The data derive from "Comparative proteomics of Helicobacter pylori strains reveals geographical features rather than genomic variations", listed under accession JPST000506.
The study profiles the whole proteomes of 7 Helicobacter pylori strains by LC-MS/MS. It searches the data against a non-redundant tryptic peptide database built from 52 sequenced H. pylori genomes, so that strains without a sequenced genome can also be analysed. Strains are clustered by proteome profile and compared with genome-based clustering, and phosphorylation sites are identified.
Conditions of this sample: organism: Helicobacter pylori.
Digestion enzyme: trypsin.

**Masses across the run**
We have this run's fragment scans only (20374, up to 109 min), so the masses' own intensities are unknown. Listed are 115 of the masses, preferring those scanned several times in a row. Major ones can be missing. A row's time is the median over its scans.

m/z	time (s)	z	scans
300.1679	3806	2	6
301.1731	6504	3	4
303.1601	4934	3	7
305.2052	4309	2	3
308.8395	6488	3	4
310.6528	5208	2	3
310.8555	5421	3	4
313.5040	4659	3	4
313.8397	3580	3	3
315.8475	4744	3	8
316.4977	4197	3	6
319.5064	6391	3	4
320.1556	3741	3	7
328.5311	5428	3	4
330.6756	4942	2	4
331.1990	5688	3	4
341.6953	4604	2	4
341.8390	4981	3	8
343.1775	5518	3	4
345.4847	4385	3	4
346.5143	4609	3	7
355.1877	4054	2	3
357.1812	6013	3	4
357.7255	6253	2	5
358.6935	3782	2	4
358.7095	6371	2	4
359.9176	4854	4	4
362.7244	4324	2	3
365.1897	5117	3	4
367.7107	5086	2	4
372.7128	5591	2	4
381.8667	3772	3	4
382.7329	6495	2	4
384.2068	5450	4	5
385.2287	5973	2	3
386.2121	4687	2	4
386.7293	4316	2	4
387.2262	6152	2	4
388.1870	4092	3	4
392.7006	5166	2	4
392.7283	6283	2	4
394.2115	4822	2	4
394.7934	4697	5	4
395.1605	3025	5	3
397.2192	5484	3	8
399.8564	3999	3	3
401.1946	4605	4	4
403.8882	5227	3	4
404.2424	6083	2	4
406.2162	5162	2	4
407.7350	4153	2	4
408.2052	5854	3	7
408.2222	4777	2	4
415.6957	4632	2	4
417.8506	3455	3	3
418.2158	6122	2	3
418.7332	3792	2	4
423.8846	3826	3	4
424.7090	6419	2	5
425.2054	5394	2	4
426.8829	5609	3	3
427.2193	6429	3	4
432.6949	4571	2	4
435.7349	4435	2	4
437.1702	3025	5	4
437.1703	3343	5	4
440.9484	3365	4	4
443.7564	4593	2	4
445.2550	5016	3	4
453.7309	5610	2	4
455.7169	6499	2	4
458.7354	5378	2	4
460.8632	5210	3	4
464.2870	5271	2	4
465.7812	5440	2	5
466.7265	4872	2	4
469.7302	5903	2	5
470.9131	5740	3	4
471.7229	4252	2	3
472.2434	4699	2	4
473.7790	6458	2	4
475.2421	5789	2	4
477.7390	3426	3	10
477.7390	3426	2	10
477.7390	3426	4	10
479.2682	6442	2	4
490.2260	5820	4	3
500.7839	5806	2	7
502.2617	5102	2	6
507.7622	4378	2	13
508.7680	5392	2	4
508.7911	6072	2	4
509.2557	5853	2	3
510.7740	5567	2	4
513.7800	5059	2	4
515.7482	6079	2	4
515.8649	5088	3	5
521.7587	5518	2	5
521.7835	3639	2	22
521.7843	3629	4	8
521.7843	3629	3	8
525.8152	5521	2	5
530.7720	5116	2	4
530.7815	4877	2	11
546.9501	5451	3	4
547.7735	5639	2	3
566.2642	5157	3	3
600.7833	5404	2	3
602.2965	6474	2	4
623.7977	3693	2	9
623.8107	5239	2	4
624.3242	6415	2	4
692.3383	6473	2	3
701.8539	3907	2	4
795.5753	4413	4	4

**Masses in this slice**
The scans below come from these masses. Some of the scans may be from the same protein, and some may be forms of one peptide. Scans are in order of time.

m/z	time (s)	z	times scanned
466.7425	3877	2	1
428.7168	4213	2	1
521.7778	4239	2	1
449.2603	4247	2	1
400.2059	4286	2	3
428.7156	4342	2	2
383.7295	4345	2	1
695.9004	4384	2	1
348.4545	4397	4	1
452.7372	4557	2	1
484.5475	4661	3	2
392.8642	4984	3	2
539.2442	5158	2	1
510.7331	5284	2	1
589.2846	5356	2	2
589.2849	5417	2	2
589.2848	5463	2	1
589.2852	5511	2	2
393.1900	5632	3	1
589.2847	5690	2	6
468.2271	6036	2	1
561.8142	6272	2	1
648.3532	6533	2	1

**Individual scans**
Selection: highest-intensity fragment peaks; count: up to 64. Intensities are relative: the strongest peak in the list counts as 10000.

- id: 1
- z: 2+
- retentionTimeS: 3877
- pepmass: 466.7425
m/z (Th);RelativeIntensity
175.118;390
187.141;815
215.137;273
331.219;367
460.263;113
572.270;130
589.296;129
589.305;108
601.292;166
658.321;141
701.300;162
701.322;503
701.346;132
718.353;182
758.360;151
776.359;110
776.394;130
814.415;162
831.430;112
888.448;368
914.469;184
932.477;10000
Marked peaks: [(175.118, "y1"), (331.219, "y2"), (460.263, "y3"), (589.305, "y4"), (718.353, "y5"), (831.430, "y6"), (215.137, "b2"), (758.360, "b6"), (572.270, "y4-NH3"), (701.322, "y5-NH3"), (814.415, "y6-NH3"), (187.141, "a2"), (932.477, "precursor")]
Interpretation: TLEEERR (prob. 0.99)
Source protein: Protein translocase subunit SecD (secD, O26074)

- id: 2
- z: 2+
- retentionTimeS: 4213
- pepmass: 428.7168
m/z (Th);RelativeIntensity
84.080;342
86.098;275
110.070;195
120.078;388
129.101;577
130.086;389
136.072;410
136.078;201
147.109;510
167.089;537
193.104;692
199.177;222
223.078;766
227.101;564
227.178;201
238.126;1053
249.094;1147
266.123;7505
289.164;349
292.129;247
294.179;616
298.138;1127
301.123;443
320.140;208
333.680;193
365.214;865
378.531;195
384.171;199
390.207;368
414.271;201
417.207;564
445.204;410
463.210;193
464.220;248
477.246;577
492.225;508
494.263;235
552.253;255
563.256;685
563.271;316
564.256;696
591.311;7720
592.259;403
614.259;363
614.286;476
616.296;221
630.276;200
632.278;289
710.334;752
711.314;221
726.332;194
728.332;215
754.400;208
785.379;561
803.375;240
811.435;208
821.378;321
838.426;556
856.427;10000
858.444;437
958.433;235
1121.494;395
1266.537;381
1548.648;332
Marked peaks: [(294.179, "y2"), (365.214, "y3"), (494.263, "y4"), (591.311, "y5"), (785.379, "y6"), (266.123, "b2"), (492.225, "b4"), (563.256, "b5"), (710.334, "b6"), (129.101, "y1-H2O"), (130.086, "y1-NH3"), (238.126, "a2"), (464.220, "a4"), (856.427, "precursor"), (227.101, "internal PE"), (298.138, "internal PEA"), (445.204, "internal PEAF"), (84.080, "immonium K-NH3"), (110.070, "immonium H"), (120.078, "immonium F")]
Interpretation: AH(+57.02)PEAFK (prob. 0.70); else (+57.02)-AHPEAFK (prob. 0.15)
The fragments leave the site open.
Source protein: Iron(III) ABC transporter periplasmic iron-binding protein (BCM300_01602, A0A238GXI4)

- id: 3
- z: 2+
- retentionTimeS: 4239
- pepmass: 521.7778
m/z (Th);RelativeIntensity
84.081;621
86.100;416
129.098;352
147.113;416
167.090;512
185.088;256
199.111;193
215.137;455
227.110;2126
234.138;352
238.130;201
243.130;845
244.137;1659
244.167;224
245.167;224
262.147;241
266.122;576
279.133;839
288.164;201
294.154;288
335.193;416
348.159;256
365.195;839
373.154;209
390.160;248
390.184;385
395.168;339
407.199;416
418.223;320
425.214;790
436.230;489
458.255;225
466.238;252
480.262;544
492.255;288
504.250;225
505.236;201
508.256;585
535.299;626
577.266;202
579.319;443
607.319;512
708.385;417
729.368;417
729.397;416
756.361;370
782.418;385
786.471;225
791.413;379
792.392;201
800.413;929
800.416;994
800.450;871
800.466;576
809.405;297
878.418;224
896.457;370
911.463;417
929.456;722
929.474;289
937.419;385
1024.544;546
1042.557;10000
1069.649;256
Marked peaks: [(147.113, "y1"), (335.193, "y3"), (535.299, "y5"), (729.397, "y6"), (365.195, "y6^2"), (800.416, "y7"), (929.474, "y8"), (243.130, "b2"), (508.256, "b4"), (607.319, "b5"), (809.405, "b7"), (896.457, "b8"), (418.223, "y4-H2O"), (782.418, "y7-H2O"), (911.463, "y8-H2O"), (791.413, "b7-H2O"), (215.137, "a2"), (1042.557, "precursor"), (395.168, "internal EAH(+57.02)"), (466.238, "internal AH(+57.02)VT"), (84.081, "immonium K-NH3")]
Interpretation: LEAH(+57.02)VTTSK (prob. 0.90)
Source protein: HopQ (hopQ, Q3KRX1)

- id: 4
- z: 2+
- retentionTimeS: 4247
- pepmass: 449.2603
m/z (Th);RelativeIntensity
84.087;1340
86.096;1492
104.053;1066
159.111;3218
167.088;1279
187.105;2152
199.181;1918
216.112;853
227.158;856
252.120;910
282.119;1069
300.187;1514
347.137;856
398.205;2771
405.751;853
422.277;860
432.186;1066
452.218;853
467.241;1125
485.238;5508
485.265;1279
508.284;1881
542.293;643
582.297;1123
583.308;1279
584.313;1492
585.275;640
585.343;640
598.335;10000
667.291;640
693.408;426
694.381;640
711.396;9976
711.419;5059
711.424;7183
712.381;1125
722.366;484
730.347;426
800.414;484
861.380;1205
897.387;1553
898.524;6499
Marked peaks: nothing assigned
Interpretation: unassigned

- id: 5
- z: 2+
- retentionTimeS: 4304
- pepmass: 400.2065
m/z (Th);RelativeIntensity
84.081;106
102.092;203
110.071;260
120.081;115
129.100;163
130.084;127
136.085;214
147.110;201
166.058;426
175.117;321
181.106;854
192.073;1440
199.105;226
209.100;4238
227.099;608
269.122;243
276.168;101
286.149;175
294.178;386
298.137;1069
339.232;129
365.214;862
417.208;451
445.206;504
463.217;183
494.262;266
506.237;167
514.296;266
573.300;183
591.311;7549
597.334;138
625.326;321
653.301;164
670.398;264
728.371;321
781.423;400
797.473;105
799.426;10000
Marked peaks: [(147.110, "y1"), (294.178, "y2"), (365.214, "y3"), (494.262, "y4"), (591.311, "y5"), (728.371, "y6"), (209.100, "b2"), (506.237, "b5"), (653.301, "b6"), (129.100, "y1-H2O"), (130.084, "y1-NH3"), (276.168, "y2-H2O"), (573.300, "y5-H2O"), (181.106, "a2"), (199.105, "internal PE-CO"), (227.099, "internal PE"), (298.137, "internal PEA"), (445.206, "internal PEAF"), (84.081, "immonium K-NH3"), (110.071, "immonium H"), (120.081, "immonium F")]
Interpretation: AHPEAFK (prob. 0.99)
Source protein: Iron(III) ABC transporter periplasmic iron-binding protein (BCM300_01602, A0A238GXI4)

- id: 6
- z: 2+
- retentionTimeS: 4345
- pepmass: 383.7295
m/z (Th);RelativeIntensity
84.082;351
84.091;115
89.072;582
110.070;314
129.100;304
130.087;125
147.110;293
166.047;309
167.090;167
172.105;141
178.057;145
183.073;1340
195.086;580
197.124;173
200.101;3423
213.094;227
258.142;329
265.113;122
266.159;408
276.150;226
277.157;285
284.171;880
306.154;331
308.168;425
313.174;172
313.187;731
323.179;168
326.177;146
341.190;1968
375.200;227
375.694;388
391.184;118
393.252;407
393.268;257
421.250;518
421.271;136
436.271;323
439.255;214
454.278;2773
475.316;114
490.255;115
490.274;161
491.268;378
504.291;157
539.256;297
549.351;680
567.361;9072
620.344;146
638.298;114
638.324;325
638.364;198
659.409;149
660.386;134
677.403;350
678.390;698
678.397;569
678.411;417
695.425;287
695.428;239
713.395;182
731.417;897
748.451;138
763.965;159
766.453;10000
Marked peaks: [(147.110, "y1"), (284.171, "y2"), (341.190, "y3"), (454.278, "y4"), (567.361, "y5"), (695.425, "y6"), (200.101, "b2"), (313.187, "b3"), (620.344, "b6"), (130.087, "y1-NH3"), (266.159, "y2-H2O"), (678.390, "y6-NH3"), (183.073, "b2-NH3"), (172.105, "a2"), (766.453, "precursor"), (195.086, "internal GH"), (110.070, "immonium H")]
Interpretation: AQILGHK (prob. 0.99)
Source protein: M3 family oligoendopeptidase (F7218_01730, A0A7K1NZH6)

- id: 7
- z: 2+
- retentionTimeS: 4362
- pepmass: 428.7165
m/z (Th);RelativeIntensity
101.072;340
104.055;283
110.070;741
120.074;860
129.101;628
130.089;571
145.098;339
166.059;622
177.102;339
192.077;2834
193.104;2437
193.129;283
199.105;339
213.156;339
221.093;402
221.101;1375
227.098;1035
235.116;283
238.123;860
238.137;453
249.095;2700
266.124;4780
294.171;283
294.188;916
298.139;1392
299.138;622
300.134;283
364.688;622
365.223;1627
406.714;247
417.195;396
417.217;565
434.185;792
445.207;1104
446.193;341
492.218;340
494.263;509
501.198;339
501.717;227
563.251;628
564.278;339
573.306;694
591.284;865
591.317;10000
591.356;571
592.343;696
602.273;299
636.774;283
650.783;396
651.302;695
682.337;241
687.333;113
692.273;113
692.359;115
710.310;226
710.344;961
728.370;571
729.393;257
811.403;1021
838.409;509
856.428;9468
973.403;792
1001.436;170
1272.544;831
Against scan 5, the neutral mass is about 57.02 Da heavier. The peaks in common include scan 5's y3, y4, y5 and y6. Moved by the same mass: scan 5's b2 to 266.124, b5 to 563.251.
Marked peaks: [(365.223, "y3"), (494.263, "y4"), (591.317, "y5"), (728.370, "y6"), (364.688, "y6^2"), (266.124, "b2"), (492.218, "b4"), (563.251, "b5"), (129.101, "y1-H2O"), (573.306, "y5-H2O"), (101.072, "a1"), (856.428, "precursor"), (298.139, "internal PEA"), (445.207, "internal PEAF"), (110.070, "immonium H")]
Interpretation: (+57.02)-AHPEAFK (prob. 0.85)
Source protein: Iron(III) ABC transporter periplasmic iron-binding protein (BCM300_01602, A0A238GXI4)

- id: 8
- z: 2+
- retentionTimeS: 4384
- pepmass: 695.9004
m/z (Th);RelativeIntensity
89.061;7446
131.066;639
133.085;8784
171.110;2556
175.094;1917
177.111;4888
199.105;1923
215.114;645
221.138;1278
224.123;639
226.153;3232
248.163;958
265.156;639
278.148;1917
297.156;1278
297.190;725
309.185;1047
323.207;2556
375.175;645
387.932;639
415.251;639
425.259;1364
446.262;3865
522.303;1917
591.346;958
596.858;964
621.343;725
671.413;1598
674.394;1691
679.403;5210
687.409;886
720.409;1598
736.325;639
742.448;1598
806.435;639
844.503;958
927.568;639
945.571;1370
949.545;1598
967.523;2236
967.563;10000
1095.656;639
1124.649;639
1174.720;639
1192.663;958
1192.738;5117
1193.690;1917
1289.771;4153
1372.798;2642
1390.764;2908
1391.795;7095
Marked peaks: [(248.163, "y2"), (446.262, "y4"), (671.413, "y6"), (742.448, "y7"), (967.563, "y9"), (1095.656, "y10"), (596.858, "y11^2"), (1289.771, "y12"), (199.105, "b2"), (720.409, "b7"), (949.545, "y9-H2O"), (278.148, "b3-H2O"), (171.110, "a2"), (297.156, "internal PQA"), (323.207, "internal PPK"), (522.303, "internal PKPQA")]
Interpretation: TPPKPQAPKPTTK (prob. 0.99)
Source protein: Iron-sulfur cluster carrier protein (mrp, O24999)

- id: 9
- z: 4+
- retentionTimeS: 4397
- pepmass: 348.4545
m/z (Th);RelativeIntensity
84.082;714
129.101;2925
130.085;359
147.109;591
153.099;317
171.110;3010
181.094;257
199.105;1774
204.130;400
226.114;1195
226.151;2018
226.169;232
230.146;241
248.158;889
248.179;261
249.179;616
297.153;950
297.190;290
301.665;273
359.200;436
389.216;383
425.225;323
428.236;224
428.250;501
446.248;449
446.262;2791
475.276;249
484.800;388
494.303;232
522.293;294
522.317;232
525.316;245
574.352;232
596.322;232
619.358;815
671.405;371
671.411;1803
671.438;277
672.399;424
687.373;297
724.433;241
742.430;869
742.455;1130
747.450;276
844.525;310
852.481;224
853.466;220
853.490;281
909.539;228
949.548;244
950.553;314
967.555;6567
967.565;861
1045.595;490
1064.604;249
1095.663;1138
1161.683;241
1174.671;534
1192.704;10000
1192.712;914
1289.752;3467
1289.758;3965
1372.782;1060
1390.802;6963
The same neutral mass as scan 8, in a different charge state and at about the same time. Shared peaks include that scan's b2, y2, y4, y6, y7, y9, y10 and y12.
Marked peaks: [(248.158, "y2"), (446.262, "y4"), (574.352, "y5"), (671.411, "y6"), (742.455, "y7"), (967.555, "y9"), (1095.663, "y10"), (1192.704, "y11"), (1289.758, "y12"), (199.105, "b2"), (129.101, "y1-H2O"), (130.085, "y1-NH3"), (230.146, "y2-H2O"), (428.250, "y4-H2O"), (724.433, "y7-H2O"), (852.481, "y8-H2O"), (853.466, "y8-NH3"), (949.548, "y9-H2O"), (475.276, "y9-H2O^2"), (1174.671, "y11-H2O"), (181.094, "b2-H2O"), (171.110, "a2"), (1390.802, "precursor"), (297.190, "internal APK"), (619.358, "internal PPKPQA"), (84.082, "immonium K-NH3")]
Interpretation: TPPKPQAPKPTTK (prob. 0.99)
Source protein: Iron-sulfur cluster carrier protein (mrp, O24999)

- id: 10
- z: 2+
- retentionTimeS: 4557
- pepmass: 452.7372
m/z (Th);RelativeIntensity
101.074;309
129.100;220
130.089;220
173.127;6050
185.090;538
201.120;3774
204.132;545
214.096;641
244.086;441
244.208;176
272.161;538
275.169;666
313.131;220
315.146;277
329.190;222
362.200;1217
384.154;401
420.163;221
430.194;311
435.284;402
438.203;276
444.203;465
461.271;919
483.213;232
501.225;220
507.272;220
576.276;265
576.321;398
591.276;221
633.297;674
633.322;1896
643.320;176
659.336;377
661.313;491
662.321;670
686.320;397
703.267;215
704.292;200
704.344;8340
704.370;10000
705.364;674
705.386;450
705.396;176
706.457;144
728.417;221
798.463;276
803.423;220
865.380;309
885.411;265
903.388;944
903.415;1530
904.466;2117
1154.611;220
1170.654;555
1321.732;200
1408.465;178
Marked peaks: nothing assigned
Interpretation: no confident match

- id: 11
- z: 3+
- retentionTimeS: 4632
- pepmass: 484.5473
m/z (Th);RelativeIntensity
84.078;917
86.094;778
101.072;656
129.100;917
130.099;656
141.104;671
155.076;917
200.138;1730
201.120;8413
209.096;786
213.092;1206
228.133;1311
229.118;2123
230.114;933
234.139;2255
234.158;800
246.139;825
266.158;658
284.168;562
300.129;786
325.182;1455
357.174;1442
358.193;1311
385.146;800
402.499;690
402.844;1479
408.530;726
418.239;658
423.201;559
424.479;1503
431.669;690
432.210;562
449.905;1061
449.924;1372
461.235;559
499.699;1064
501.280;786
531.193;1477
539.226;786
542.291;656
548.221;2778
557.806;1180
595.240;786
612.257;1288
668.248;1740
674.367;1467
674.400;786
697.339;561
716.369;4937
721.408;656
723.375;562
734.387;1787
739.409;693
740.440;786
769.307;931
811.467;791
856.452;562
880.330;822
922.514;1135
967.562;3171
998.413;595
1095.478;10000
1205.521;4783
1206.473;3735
Marked peaks: [(300.129, "y2"), (531.193, "y4"), (668.248, "y5"), (769.307, "y6"), (998.413, "y8"), (1095.478, "y9"), (612.257, "y10^2"), (229.118, "b2"), (357.174, "b3"), (880.330, "y7-NH3"), (539.226, "y9-H2O^2"), (1205.521, "y10-H2O"), (1206.473, "y10-NH3"), (201.120, "a2"), (230.114, "internal TQ"), (86.094, "immonium L/I")]
Interpretation: DIQPTQTHAC(+57.02)SH(+57.02) (prob. 0.75)
Source protein: Iron-sulfur cluster carrier protein (mrp, O24999), if the peptide is right

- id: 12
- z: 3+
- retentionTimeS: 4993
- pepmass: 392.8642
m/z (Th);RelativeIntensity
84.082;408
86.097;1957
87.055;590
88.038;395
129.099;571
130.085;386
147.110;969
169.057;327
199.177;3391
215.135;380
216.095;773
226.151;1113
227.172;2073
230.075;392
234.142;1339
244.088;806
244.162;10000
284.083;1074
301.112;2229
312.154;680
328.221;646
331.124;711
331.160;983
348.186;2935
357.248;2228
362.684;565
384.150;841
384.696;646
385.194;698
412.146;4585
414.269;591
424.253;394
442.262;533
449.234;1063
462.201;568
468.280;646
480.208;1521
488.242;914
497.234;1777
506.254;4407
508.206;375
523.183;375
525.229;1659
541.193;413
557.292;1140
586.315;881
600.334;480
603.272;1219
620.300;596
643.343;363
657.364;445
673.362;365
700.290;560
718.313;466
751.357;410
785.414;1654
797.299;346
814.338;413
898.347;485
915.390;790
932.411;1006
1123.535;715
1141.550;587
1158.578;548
Marked peaks: [(147.110, "y1"), (234.142, "y2"), (348.186, "y3"), (449.234, "y4"), (506.254, "y5"), (620.300, "y6"), (227.172, "b2"), (328.221, "b3"), (442.262, "b4"), (557.292, "b5"), (130.085, "y1-NH3"), (331.160, "y3-NH3"), (488.242, "y5-H2O"), (603.272, "y6-NH3"), (718.313, "y7-NH3"), (932.411, "y9-H2O"), (424.253, "b4-H2O"), (199.177, "a2"), (414.269, "a4"), (331.124, "internal TND"), (84.082, "immonium K-NH3"), (86.097, "immonium L/I"), (87.055, "immonium N"), (88.038, "immonium D")]
Interpretation: LLTNDNGTNSK (prob. 0.99)
Source protein: HopQ (hopQ, Q3KRX1)

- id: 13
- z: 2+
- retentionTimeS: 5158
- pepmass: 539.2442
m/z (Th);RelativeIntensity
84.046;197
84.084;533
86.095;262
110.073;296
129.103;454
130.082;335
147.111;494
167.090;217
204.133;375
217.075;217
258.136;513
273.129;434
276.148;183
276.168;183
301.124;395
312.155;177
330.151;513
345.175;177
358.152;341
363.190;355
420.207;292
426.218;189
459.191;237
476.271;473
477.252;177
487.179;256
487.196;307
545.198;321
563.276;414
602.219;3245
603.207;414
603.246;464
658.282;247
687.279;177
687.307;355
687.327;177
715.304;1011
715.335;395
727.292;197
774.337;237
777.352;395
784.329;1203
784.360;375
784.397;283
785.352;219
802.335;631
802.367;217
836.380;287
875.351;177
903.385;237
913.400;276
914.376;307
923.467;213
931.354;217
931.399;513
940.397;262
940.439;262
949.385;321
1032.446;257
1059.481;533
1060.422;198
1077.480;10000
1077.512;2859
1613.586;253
Marked peaks: [(147.111, "y1"), (363.190, "y3"), (476.271, "y4"), (777.352, "y6"), (940.439, "y7"), (301.124, "b2"), (487.196, "b3"), (602.219, "b4"), (715.304, "b5"), (358.152, "b5^2"), (802.335, "b6"), (129.103, "y1-H2O"), (345.175, "y3-H2O"), (784.329, "b6-H2O"), (273.129, "a2"), (459.191, "a3"), (687.307, "a5"), (774.337, "a6"), (1077.480, "precursor"), (86.095, "immonium L/I"), (110.073, "immonium H")]
Interpretation: HYE(+57.02)DLSEK (prob. 0.55); else (+57.02)-HYEDLSEK (prob. 0.15)
The fragments leave the site open.
Source protein: M3 family oligoendopeptidase (F7218_01730, A0A7K1NZH6), if the peptide is right

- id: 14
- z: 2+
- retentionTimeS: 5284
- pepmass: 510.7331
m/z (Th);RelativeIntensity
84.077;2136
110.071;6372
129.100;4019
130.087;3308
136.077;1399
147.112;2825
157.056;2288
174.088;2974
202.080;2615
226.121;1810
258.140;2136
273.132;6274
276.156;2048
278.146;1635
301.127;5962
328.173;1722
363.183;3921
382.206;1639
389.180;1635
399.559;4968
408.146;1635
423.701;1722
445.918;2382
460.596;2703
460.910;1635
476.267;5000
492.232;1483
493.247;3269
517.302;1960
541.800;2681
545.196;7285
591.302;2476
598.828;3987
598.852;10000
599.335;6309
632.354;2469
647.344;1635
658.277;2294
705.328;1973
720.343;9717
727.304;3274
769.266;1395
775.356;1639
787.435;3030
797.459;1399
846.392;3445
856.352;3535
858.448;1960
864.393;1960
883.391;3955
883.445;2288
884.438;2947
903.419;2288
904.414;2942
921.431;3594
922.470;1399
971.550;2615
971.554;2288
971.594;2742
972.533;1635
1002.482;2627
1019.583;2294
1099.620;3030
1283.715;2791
Marked peaks: [(147.112, "y1"), (276.156, "y2"), (363.183, "y3"), (476.267, "y4"), (591.302, "y5"), (720.343, "y6"), (883.391, "y7"), (301.127, "b2"), (545.196, "b4"), (658.277, "b5"), (130.087, "y1-NH3"), (258.140, "y2-H2O"), (727.304, "b6-H2O"), (856.352, "b7-H2O"), (273.132, "a2"), (110.071, "immonium H"), (136.077, "immonium Y")]
Interpretation: HYEDLSEK (prob. 0.99)
Source protein: M3 family oligoendopeptidase (F7218_01730, A0A7K1NZH6)

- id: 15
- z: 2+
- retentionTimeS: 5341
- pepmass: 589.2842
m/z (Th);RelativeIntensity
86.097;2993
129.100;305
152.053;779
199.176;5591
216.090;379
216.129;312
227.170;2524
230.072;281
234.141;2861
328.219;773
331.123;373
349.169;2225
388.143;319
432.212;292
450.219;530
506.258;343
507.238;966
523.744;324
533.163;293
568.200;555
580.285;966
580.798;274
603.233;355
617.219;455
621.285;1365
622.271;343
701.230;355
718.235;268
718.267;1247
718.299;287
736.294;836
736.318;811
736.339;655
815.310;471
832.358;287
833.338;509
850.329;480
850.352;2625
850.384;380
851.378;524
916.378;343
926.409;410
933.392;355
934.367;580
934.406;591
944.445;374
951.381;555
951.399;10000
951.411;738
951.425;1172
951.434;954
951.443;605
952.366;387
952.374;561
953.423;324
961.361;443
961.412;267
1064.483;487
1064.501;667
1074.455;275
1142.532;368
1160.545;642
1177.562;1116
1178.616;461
Compared with scan 12, the neutral mass is about 0.98 Da heavier. Shared peaks include scan 12's b3 and y2. Shifted by that mass: scan 12's y3 to 349.169, y4 to 450.219, y5 to 507.238, y6 to 621.285.
Marked peaks: [(234.141, "y2"), (349.169, "y3"), (450.219, "y4"), (507.238, "y5"), (621.285, "y6"), (736.318, "y7"), (850.352, "y8"), (951.399, "y9"), (1064.483, "y10"), (328.219, "b3"), (944.445, "b9"), (129.100, "y1-H2O"), (432.212, "y4-H2O"), (718.299, "y7-H2O"), (832.358, "y8-H2O"), (833.338, "y8-NH3"), (933.392, "y9-H2O"), (934.367, "y9-NH3"), (523.744, "y10-H2O^2"), (926.409, "b9-H2O"), (580.285, "precursor-H2O^2"), (1177.562, "precursor"), (331.123, "internal TND"), (388.143, "internal DNGT"), (86.097, "immonium L/I")]
Interpretation: LLTNDNGTN(+0.98)SK (prob. 0.99)
Source protein: HopQ (hopQ, Q3KRX1)

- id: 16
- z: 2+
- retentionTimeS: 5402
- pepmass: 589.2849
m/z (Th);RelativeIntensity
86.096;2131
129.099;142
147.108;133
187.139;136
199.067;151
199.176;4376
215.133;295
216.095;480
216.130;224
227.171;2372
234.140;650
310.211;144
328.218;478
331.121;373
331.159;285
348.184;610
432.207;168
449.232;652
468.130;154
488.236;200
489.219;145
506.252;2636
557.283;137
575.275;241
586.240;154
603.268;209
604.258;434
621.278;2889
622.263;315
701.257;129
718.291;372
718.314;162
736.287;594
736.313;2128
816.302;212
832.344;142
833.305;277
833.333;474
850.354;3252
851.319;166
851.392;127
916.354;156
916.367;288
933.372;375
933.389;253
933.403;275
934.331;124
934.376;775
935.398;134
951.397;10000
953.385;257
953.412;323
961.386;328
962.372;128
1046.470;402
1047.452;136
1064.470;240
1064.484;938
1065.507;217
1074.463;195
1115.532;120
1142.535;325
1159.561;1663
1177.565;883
Marked peaks: [(234.140, "y2"), (348.184, "y3"), (449.232, "y4"), (506.252, "y5"), (621.278, "y6"), (736.313, "y7"), (850.354, "y8"), (951.397, "y9"), (1064.484, "y10"), (227.171, "b2"), (328.218, "b3"), (557.283, "b5"), (216.130, "y2-H2O"), (331.159, "y3-NH3"), (432.207, "y4-NH3"), (488.236, "y5-H2O"), (489.219, "y5-NH3"), (603.268, "y6-H2O"), (604.258, "y6-NH3"), (718.291, "y7-H2O"), (832.344, "y8-H2O"), (833.333, "y8-NH3"), (933.389, "y9-H2O"), (934.376, "y9-NH3"), (1046.470, "y10-H2O"), (1047.452, "y10-NH3"), (310.211, "b3-H2O"), (199.176, "a2"), (1177.565, "precursor"), (216.095, "internal TN"), (331.121, "internal TND"), (86.096, "immonium L/I")]
Interpretation: LLTNDS(+27.99)GTNSK (prob. 0.90)
Source protein: a variant or close relative of HopQ (hopQ, Q3KRX1)

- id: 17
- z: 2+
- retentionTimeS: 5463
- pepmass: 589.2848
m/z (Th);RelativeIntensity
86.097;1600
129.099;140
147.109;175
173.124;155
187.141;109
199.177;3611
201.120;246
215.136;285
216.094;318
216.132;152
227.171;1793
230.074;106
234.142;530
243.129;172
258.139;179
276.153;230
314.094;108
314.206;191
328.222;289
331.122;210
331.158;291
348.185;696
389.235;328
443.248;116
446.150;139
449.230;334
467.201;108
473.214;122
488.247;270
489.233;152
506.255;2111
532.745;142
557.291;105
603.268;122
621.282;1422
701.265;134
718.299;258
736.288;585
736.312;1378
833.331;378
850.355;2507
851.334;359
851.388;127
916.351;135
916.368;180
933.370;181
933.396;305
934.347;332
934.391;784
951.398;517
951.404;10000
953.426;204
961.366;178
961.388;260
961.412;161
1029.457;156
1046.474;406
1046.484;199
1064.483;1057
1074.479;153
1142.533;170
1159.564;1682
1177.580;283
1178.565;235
Same precursor as scan 15, but 2 min later. A modification may sit on another residue here, which would move the fragments between the two sites. The peaks in common include that scan's b3, y2, y6, y7, y8, y9 and y10.
Marked peaks: [(234.142, "y2"), (348.185, "y3"), (449.230, "y4"), (506.255, "y5"), (621.282, "y6"), (736.312, "y7"), (850.355, "y8"), (951.404, "y9"), (1064.483, "y10"), (532.745, "y10^2"), (227.171, "b2"), (328.222, "b3"), (557.291, "b5"), (216.132, "y2-H2O"), (331.158, "y3-NH3"), (488.247, "y5-H2O"), (489.233, "y5-NH3"), (603.268, "y6-H2O"), (718.299, "y7-H2O"), (833.331, "y8-NH3"), (933.396, "y9-H2O"), (934.391, "y9-NH3"), (467.201, "y9-H2O^2"), (1046.474, "y10-H2O"), (199.177, "a2"), (215.136, "internal LT"), (331.122, "internal TND"), (446.150, "internal TNDN(+0.98)"), (86.097, "immonium L/I")]
Interpretation: LLTNDN(+0.98)GTNSK (prob. 0.99)
Source protein: HopQ (hopQ, Q3KRX1)

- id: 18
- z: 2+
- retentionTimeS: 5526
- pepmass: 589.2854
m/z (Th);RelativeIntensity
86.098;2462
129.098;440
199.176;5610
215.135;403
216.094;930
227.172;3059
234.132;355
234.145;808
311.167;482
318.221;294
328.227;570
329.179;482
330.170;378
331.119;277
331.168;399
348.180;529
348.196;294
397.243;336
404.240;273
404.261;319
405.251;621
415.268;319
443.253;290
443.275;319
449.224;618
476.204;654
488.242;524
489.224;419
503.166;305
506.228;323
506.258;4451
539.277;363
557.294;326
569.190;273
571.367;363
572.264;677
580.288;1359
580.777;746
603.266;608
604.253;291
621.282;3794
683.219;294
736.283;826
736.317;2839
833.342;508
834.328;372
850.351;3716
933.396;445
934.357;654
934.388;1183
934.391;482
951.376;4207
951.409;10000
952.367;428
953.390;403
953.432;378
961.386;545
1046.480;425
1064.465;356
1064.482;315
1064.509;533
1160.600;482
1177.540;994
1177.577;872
The same precursor as scan 16, but 2 min later. Recurring here: that scan's b5, y2, y5, y6, y7, y8, y9 and y10.
Marked peaks: [(234.145, "y2"), (506.258, "y5"), (621.282, "y6"), (736.317, "y7"), (850.351, "y8"), (951.409, "y9"), (476.204, "y9^2"), (1064.482, "y10"), (227.172, "b2"), (328.227, "b3"), (557.294, "b5"), (488.242, "y5-H2O"), (489.224, "y5-NH3"), (603.266, "y6-H2O"), (604.253, "y6-NH3"), (833.342, "y8-NH3"), (933.396, "y9-H2O"), (934.388, "y9-NH3"), (1046.480, "y10-H2O"), (539.277, "b5-H2O"), (580.288, "precursor-H2O^2"), (580.777, "precursor-NH3^2"), (1177.577, "precursor"), (86.098, "immonium L/I"), (934.391, "y9-H2O iso1")]
Interpretation: LLTNDS(+27.99)GTNSK (prob. 0.90)
Source protein: a variant or close relative of HopQ (hopQ, Q3KRX1)

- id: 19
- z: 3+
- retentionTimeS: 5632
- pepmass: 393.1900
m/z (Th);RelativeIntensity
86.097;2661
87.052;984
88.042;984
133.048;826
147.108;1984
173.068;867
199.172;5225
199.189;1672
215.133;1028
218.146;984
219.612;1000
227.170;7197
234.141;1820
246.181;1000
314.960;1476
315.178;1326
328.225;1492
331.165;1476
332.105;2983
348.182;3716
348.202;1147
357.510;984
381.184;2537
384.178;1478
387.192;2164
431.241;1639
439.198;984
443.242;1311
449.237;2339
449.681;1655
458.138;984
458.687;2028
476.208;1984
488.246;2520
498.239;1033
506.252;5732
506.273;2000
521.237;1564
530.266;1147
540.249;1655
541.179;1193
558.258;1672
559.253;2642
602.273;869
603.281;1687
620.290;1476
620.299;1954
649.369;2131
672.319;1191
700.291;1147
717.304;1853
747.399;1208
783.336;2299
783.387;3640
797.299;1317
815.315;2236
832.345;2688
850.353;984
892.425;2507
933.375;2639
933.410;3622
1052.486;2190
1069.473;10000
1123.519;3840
Same neutral mass as scan 15, in a different charge state, but 5 min later. A modification may sit on another residue here, which would move the fragments between the two sites. The peaks in common include that scan's b3, y2 and y8.
Marked peaks: [(234.141, "y2"), (348.182, "y3"), (449.237, "y4"), (506.252, "y5"), (620.299, "y6"), (850.353, "y8"), (476.208, "y9^2"), (328.225, "b3"), (443.242, "b4"), (672.319, "b6"), (331.165, "y3-NH3"), (488.246, "y5-H2O"), (603.281, "y6-NH3"), (717.304, "y7-H2O"), (832.345, "y8-H2O"), (933.375, "y9-H2O"), (387.192, "precursor-H2O^3"), (86.097, "immonium L/I")]
Interpretation: LLTN(+0.98)DNGTNSK (prob. 0.75); else LLTNDN(+0.98)GTNSK (prob. 0.25)
The fragments leave the site open.
Source protein: HopQ (hopQ, Q3KRX1)

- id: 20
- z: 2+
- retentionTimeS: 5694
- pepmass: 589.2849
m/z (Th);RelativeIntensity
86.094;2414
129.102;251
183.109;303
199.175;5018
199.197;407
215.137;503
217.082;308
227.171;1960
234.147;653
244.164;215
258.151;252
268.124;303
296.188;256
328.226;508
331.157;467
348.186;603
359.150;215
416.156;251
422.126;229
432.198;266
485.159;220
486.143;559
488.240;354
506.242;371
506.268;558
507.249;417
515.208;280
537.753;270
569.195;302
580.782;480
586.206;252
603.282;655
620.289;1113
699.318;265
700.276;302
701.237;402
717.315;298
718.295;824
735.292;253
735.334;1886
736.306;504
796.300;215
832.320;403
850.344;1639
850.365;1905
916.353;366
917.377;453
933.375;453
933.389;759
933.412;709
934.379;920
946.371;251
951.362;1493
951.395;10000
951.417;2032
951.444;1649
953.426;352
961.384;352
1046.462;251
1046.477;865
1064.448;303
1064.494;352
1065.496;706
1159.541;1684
The same precursor as scan 17, but 4 min later. A modification may sit on another residue here, which would move the fragments between the two sites. Recurring here: that scan's b2, b3, y2, y3, y8, y9 and y10.
Marked peaks: [(234.147, "y2"), (348.186, "y3"), (620.289, "y6"), (735.334, "y7"), (850.344, "y8"), (951.395, "y9"), (1064.494, "y10"), (227.171, "b2"), (328.226, "b3"), (129.102, "y1-H2O"), (331.157, "y3-NH3"), (432.198, "y4-NH3"), (488.240, "y5-H2O"), (603.282, "y6-NH3"), (717.315, "y7-H2O"), (718.295, "y7-NH3"), (933.389, "y9-H2O"), (934.379, "y9-NH3"), (1046.477, "y10-H2O"), (580.782, "precursor-NH3^2"), (215.137, "internal LT"), (217.082, "internal TN(+0.98)"), (86.094, "immonium L/I")]
Interpretation: LLTN(+0.98)DNGTNSK (prob. 0.80); else LLTNDN(+0.98)GTNSK (prob. 0.20)
The fragments leave the site open.
Source protein: HopQ (hopQ, Q3KRX1)

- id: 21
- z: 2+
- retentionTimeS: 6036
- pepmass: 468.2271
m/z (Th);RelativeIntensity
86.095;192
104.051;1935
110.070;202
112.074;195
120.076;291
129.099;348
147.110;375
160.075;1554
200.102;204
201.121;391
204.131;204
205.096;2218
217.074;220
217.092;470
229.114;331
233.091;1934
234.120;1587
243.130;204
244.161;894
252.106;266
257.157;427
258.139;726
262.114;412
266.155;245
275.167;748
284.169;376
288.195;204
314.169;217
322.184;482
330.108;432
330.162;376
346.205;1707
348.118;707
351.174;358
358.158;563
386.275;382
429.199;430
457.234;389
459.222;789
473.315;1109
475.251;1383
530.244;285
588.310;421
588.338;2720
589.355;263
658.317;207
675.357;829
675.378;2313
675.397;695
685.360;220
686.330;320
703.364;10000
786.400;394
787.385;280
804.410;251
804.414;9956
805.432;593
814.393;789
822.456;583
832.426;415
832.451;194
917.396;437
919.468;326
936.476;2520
Marked peaks: [(147.110, "y1"), (275.167, "y2"), (346.205, "y3"), (475.251, "y4"), (588.338, "y5"), (703.364, "y6"), (804.410, "y7"), (233.091, "b2"), (348.118, "b3"), (257.157, "y2-H2O"), (258.139, "y2-NH3"), (457.234, "y4-H2O"), (685.360, "y6-H2O"), (686.330, "y6-NH3"), (786.400, "y7-H2O"), (787.385, "y7-NH3"), (330.108, "b3-H2O"), (205.096, "a2"), (459.222, "precursor-H2O^2"), (314.169, "internal LEA"), (330.162, "internal TDL"), (358.158, "internal DLE"), (429.199, "internal DLEA"), (86.095, "immonium L/I"), (104.051, "immonium M")]
Interpretation: MTDLEAQK (prob. 0.99)
Source protein: Protein translocase subunit SecD (secD, O26074)

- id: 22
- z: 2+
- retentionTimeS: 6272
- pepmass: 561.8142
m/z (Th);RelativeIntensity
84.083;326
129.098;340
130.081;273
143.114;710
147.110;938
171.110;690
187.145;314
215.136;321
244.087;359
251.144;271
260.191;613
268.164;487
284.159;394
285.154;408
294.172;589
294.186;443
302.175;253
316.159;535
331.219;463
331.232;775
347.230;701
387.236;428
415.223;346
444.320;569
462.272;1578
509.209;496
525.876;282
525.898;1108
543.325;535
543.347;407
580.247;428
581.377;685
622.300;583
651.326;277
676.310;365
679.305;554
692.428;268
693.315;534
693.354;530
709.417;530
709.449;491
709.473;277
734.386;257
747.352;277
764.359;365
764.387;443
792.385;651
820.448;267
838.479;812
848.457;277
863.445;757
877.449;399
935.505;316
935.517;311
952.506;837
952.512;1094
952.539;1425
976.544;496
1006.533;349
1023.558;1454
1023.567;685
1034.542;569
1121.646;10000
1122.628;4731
Marked peaks: [(147.110, "y1"), (260.191, "y2"), (331.232, "y3"), (444.320, "y4"), (581.377, "y5"), (709.449, "y6"), (838.479, "y7"), (952.512, "y8"), (1023.558, "y9"), (171.110, "b2"), (285.154, "b3"), (679.305, "b6"), (792.385, "b7"), (863.445, "b8"), (820.448, "y7-H2O"), (935.505, "y8-NH3"), (1006.533, "y9-NH3"), (143.114, "a2"), (1122.628, "precursor"), (509.209, "internal NEQH")]
Interpretation: VANEQHIALK (prob. 0.99)
Source protein: Aminodeoxyfutalosine nucleosidase (BB432_01310, A0AAX0RL35)

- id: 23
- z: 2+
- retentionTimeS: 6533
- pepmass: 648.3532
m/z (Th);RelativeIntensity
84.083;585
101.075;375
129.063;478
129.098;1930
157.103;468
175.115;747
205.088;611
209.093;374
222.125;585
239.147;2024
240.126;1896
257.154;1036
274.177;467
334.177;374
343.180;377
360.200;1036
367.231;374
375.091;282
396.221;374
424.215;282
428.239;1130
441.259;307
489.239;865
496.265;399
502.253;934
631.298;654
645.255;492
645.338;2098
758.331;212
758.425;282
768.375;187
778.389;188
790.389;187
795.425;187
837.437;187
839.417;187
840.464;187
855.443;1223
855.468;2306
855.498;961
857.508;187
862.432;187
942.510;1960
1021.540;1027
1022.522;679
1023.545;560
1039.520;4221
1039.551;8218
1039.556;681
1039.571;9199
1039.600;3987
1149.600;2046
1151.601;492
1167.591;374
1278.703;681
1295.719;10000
Marked peaks: [(360.200, "y3"), (489.239, "y4"), (645.338, "y6"), (758.425, "y7"), (855.468, "y8"), (428.239, "y8^2"), (942.510, "y9"), (1039.551, "y10"), (1167.591, "y11"), (1021.540, "y10-H2O"), (1022.522, "y10-NH3"), (1149.600, "y11-H2O"), (239.147, "b2-H2O"), (424.215, "b4-NH3")]
Interpretation: KQPSPIGVEANR (prob. 0.99)
Source protein: site-specific DNA-methyltransferase (adenine-specific) (RGC53_01915, A0AAW8XEM9)

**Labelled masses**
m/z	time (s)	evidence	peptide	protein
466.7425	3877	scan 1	TLEEERR	secD
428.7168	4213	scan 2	AH(+57.02)PEAFK (site uncertain)	Iron(III) ABC transporter periplasmic iron-binding protein (A0A238GXI4)
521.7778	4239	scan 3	LEAH(+57.02)VTTSK	hopQ
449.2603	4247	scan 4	unknown	-
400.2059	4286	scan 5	AHPEAFK	Iron(III) ABC transporter periplasmic iron-binding protein (A0A238GXI4)
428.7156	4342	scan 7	(+57.02)-AHPEAFK	Iron(III) ABC transporter periplasmic iron-binding protein (A0A238GXI4)
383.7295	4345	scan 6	AQILGHK	M3 family oligoendopeptidase (A0A7K1NZH6)
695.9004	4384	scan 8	TPPKPQAPKPTTK	mrp
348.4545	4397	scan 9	TPPKPQAPKPTTK	mrp
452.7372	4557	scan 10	unknown	-
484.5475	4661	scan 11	DIQPTQTHAC(+57.02)SH(+57.02) (uncertain)	mrp, if the peptide is right
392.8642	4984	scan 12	LLTNDNGTNSK	hopQ
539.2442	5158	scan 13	HYE(+57.02)DLSEK (uncertain)	M3 family oligoendopeptidase (A0A7K1NZH6), if the peptide is right
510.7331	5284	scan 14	HYEDLSEK	M3 family oligoendopeptidase (A0A7K1NZH6)
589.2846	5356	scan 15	LLTNDNGTN(+0.98)SK	hopQ
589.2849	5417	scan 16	LLTNDS(+27.99)GTNSK	a variant or close relative of hopQ
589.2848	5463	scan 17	LLTNDN(+0.98)GTNSK	hopQ
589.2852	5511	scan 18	LLTNDS(+27.99)GTNSK	a variant or close relative of hopQ
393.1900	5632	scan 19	LLTN(+0.98)DNGTNSK (site uncertain)	hopQ
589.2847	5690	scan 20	LLTN(+0.98)DNGTNSK (site uncertain)	hopQ
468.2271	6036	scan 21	MTDLEAQK	secD
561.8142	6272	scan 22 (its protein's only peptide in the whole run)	VANEQHIALK	Aminodeoxyfutalosine nucleosidase (A0AAX0RL35) (rests on one peptide)
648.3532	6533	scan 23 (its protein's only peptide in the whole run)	KQPSPIGVEANR	site-specific DNA-methyltransferase (adenine-specific) (A0AAW8XEM9) (rests on one peptide)

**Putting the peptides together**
- Scans 1 and 21: 2 peptides of Protein translocase subunit SecD (secD, O26074). These scans cover residues 178-184 and 211-218 of its 525 residues.
- Scans 3, 12, 15, 16, 17, 18, 19 and 20: 3 peptides of HopQ (hopQ, Q3KRX1) or of its close relatives.
- Scans 6 and 14: 2 peptides of M3 family oligoendopeptidase (F7218_01730, A0A7K1NZH6). These scans cover residues 54-61 and 271-277 of its 578 residues. Scan 13 may belong here too.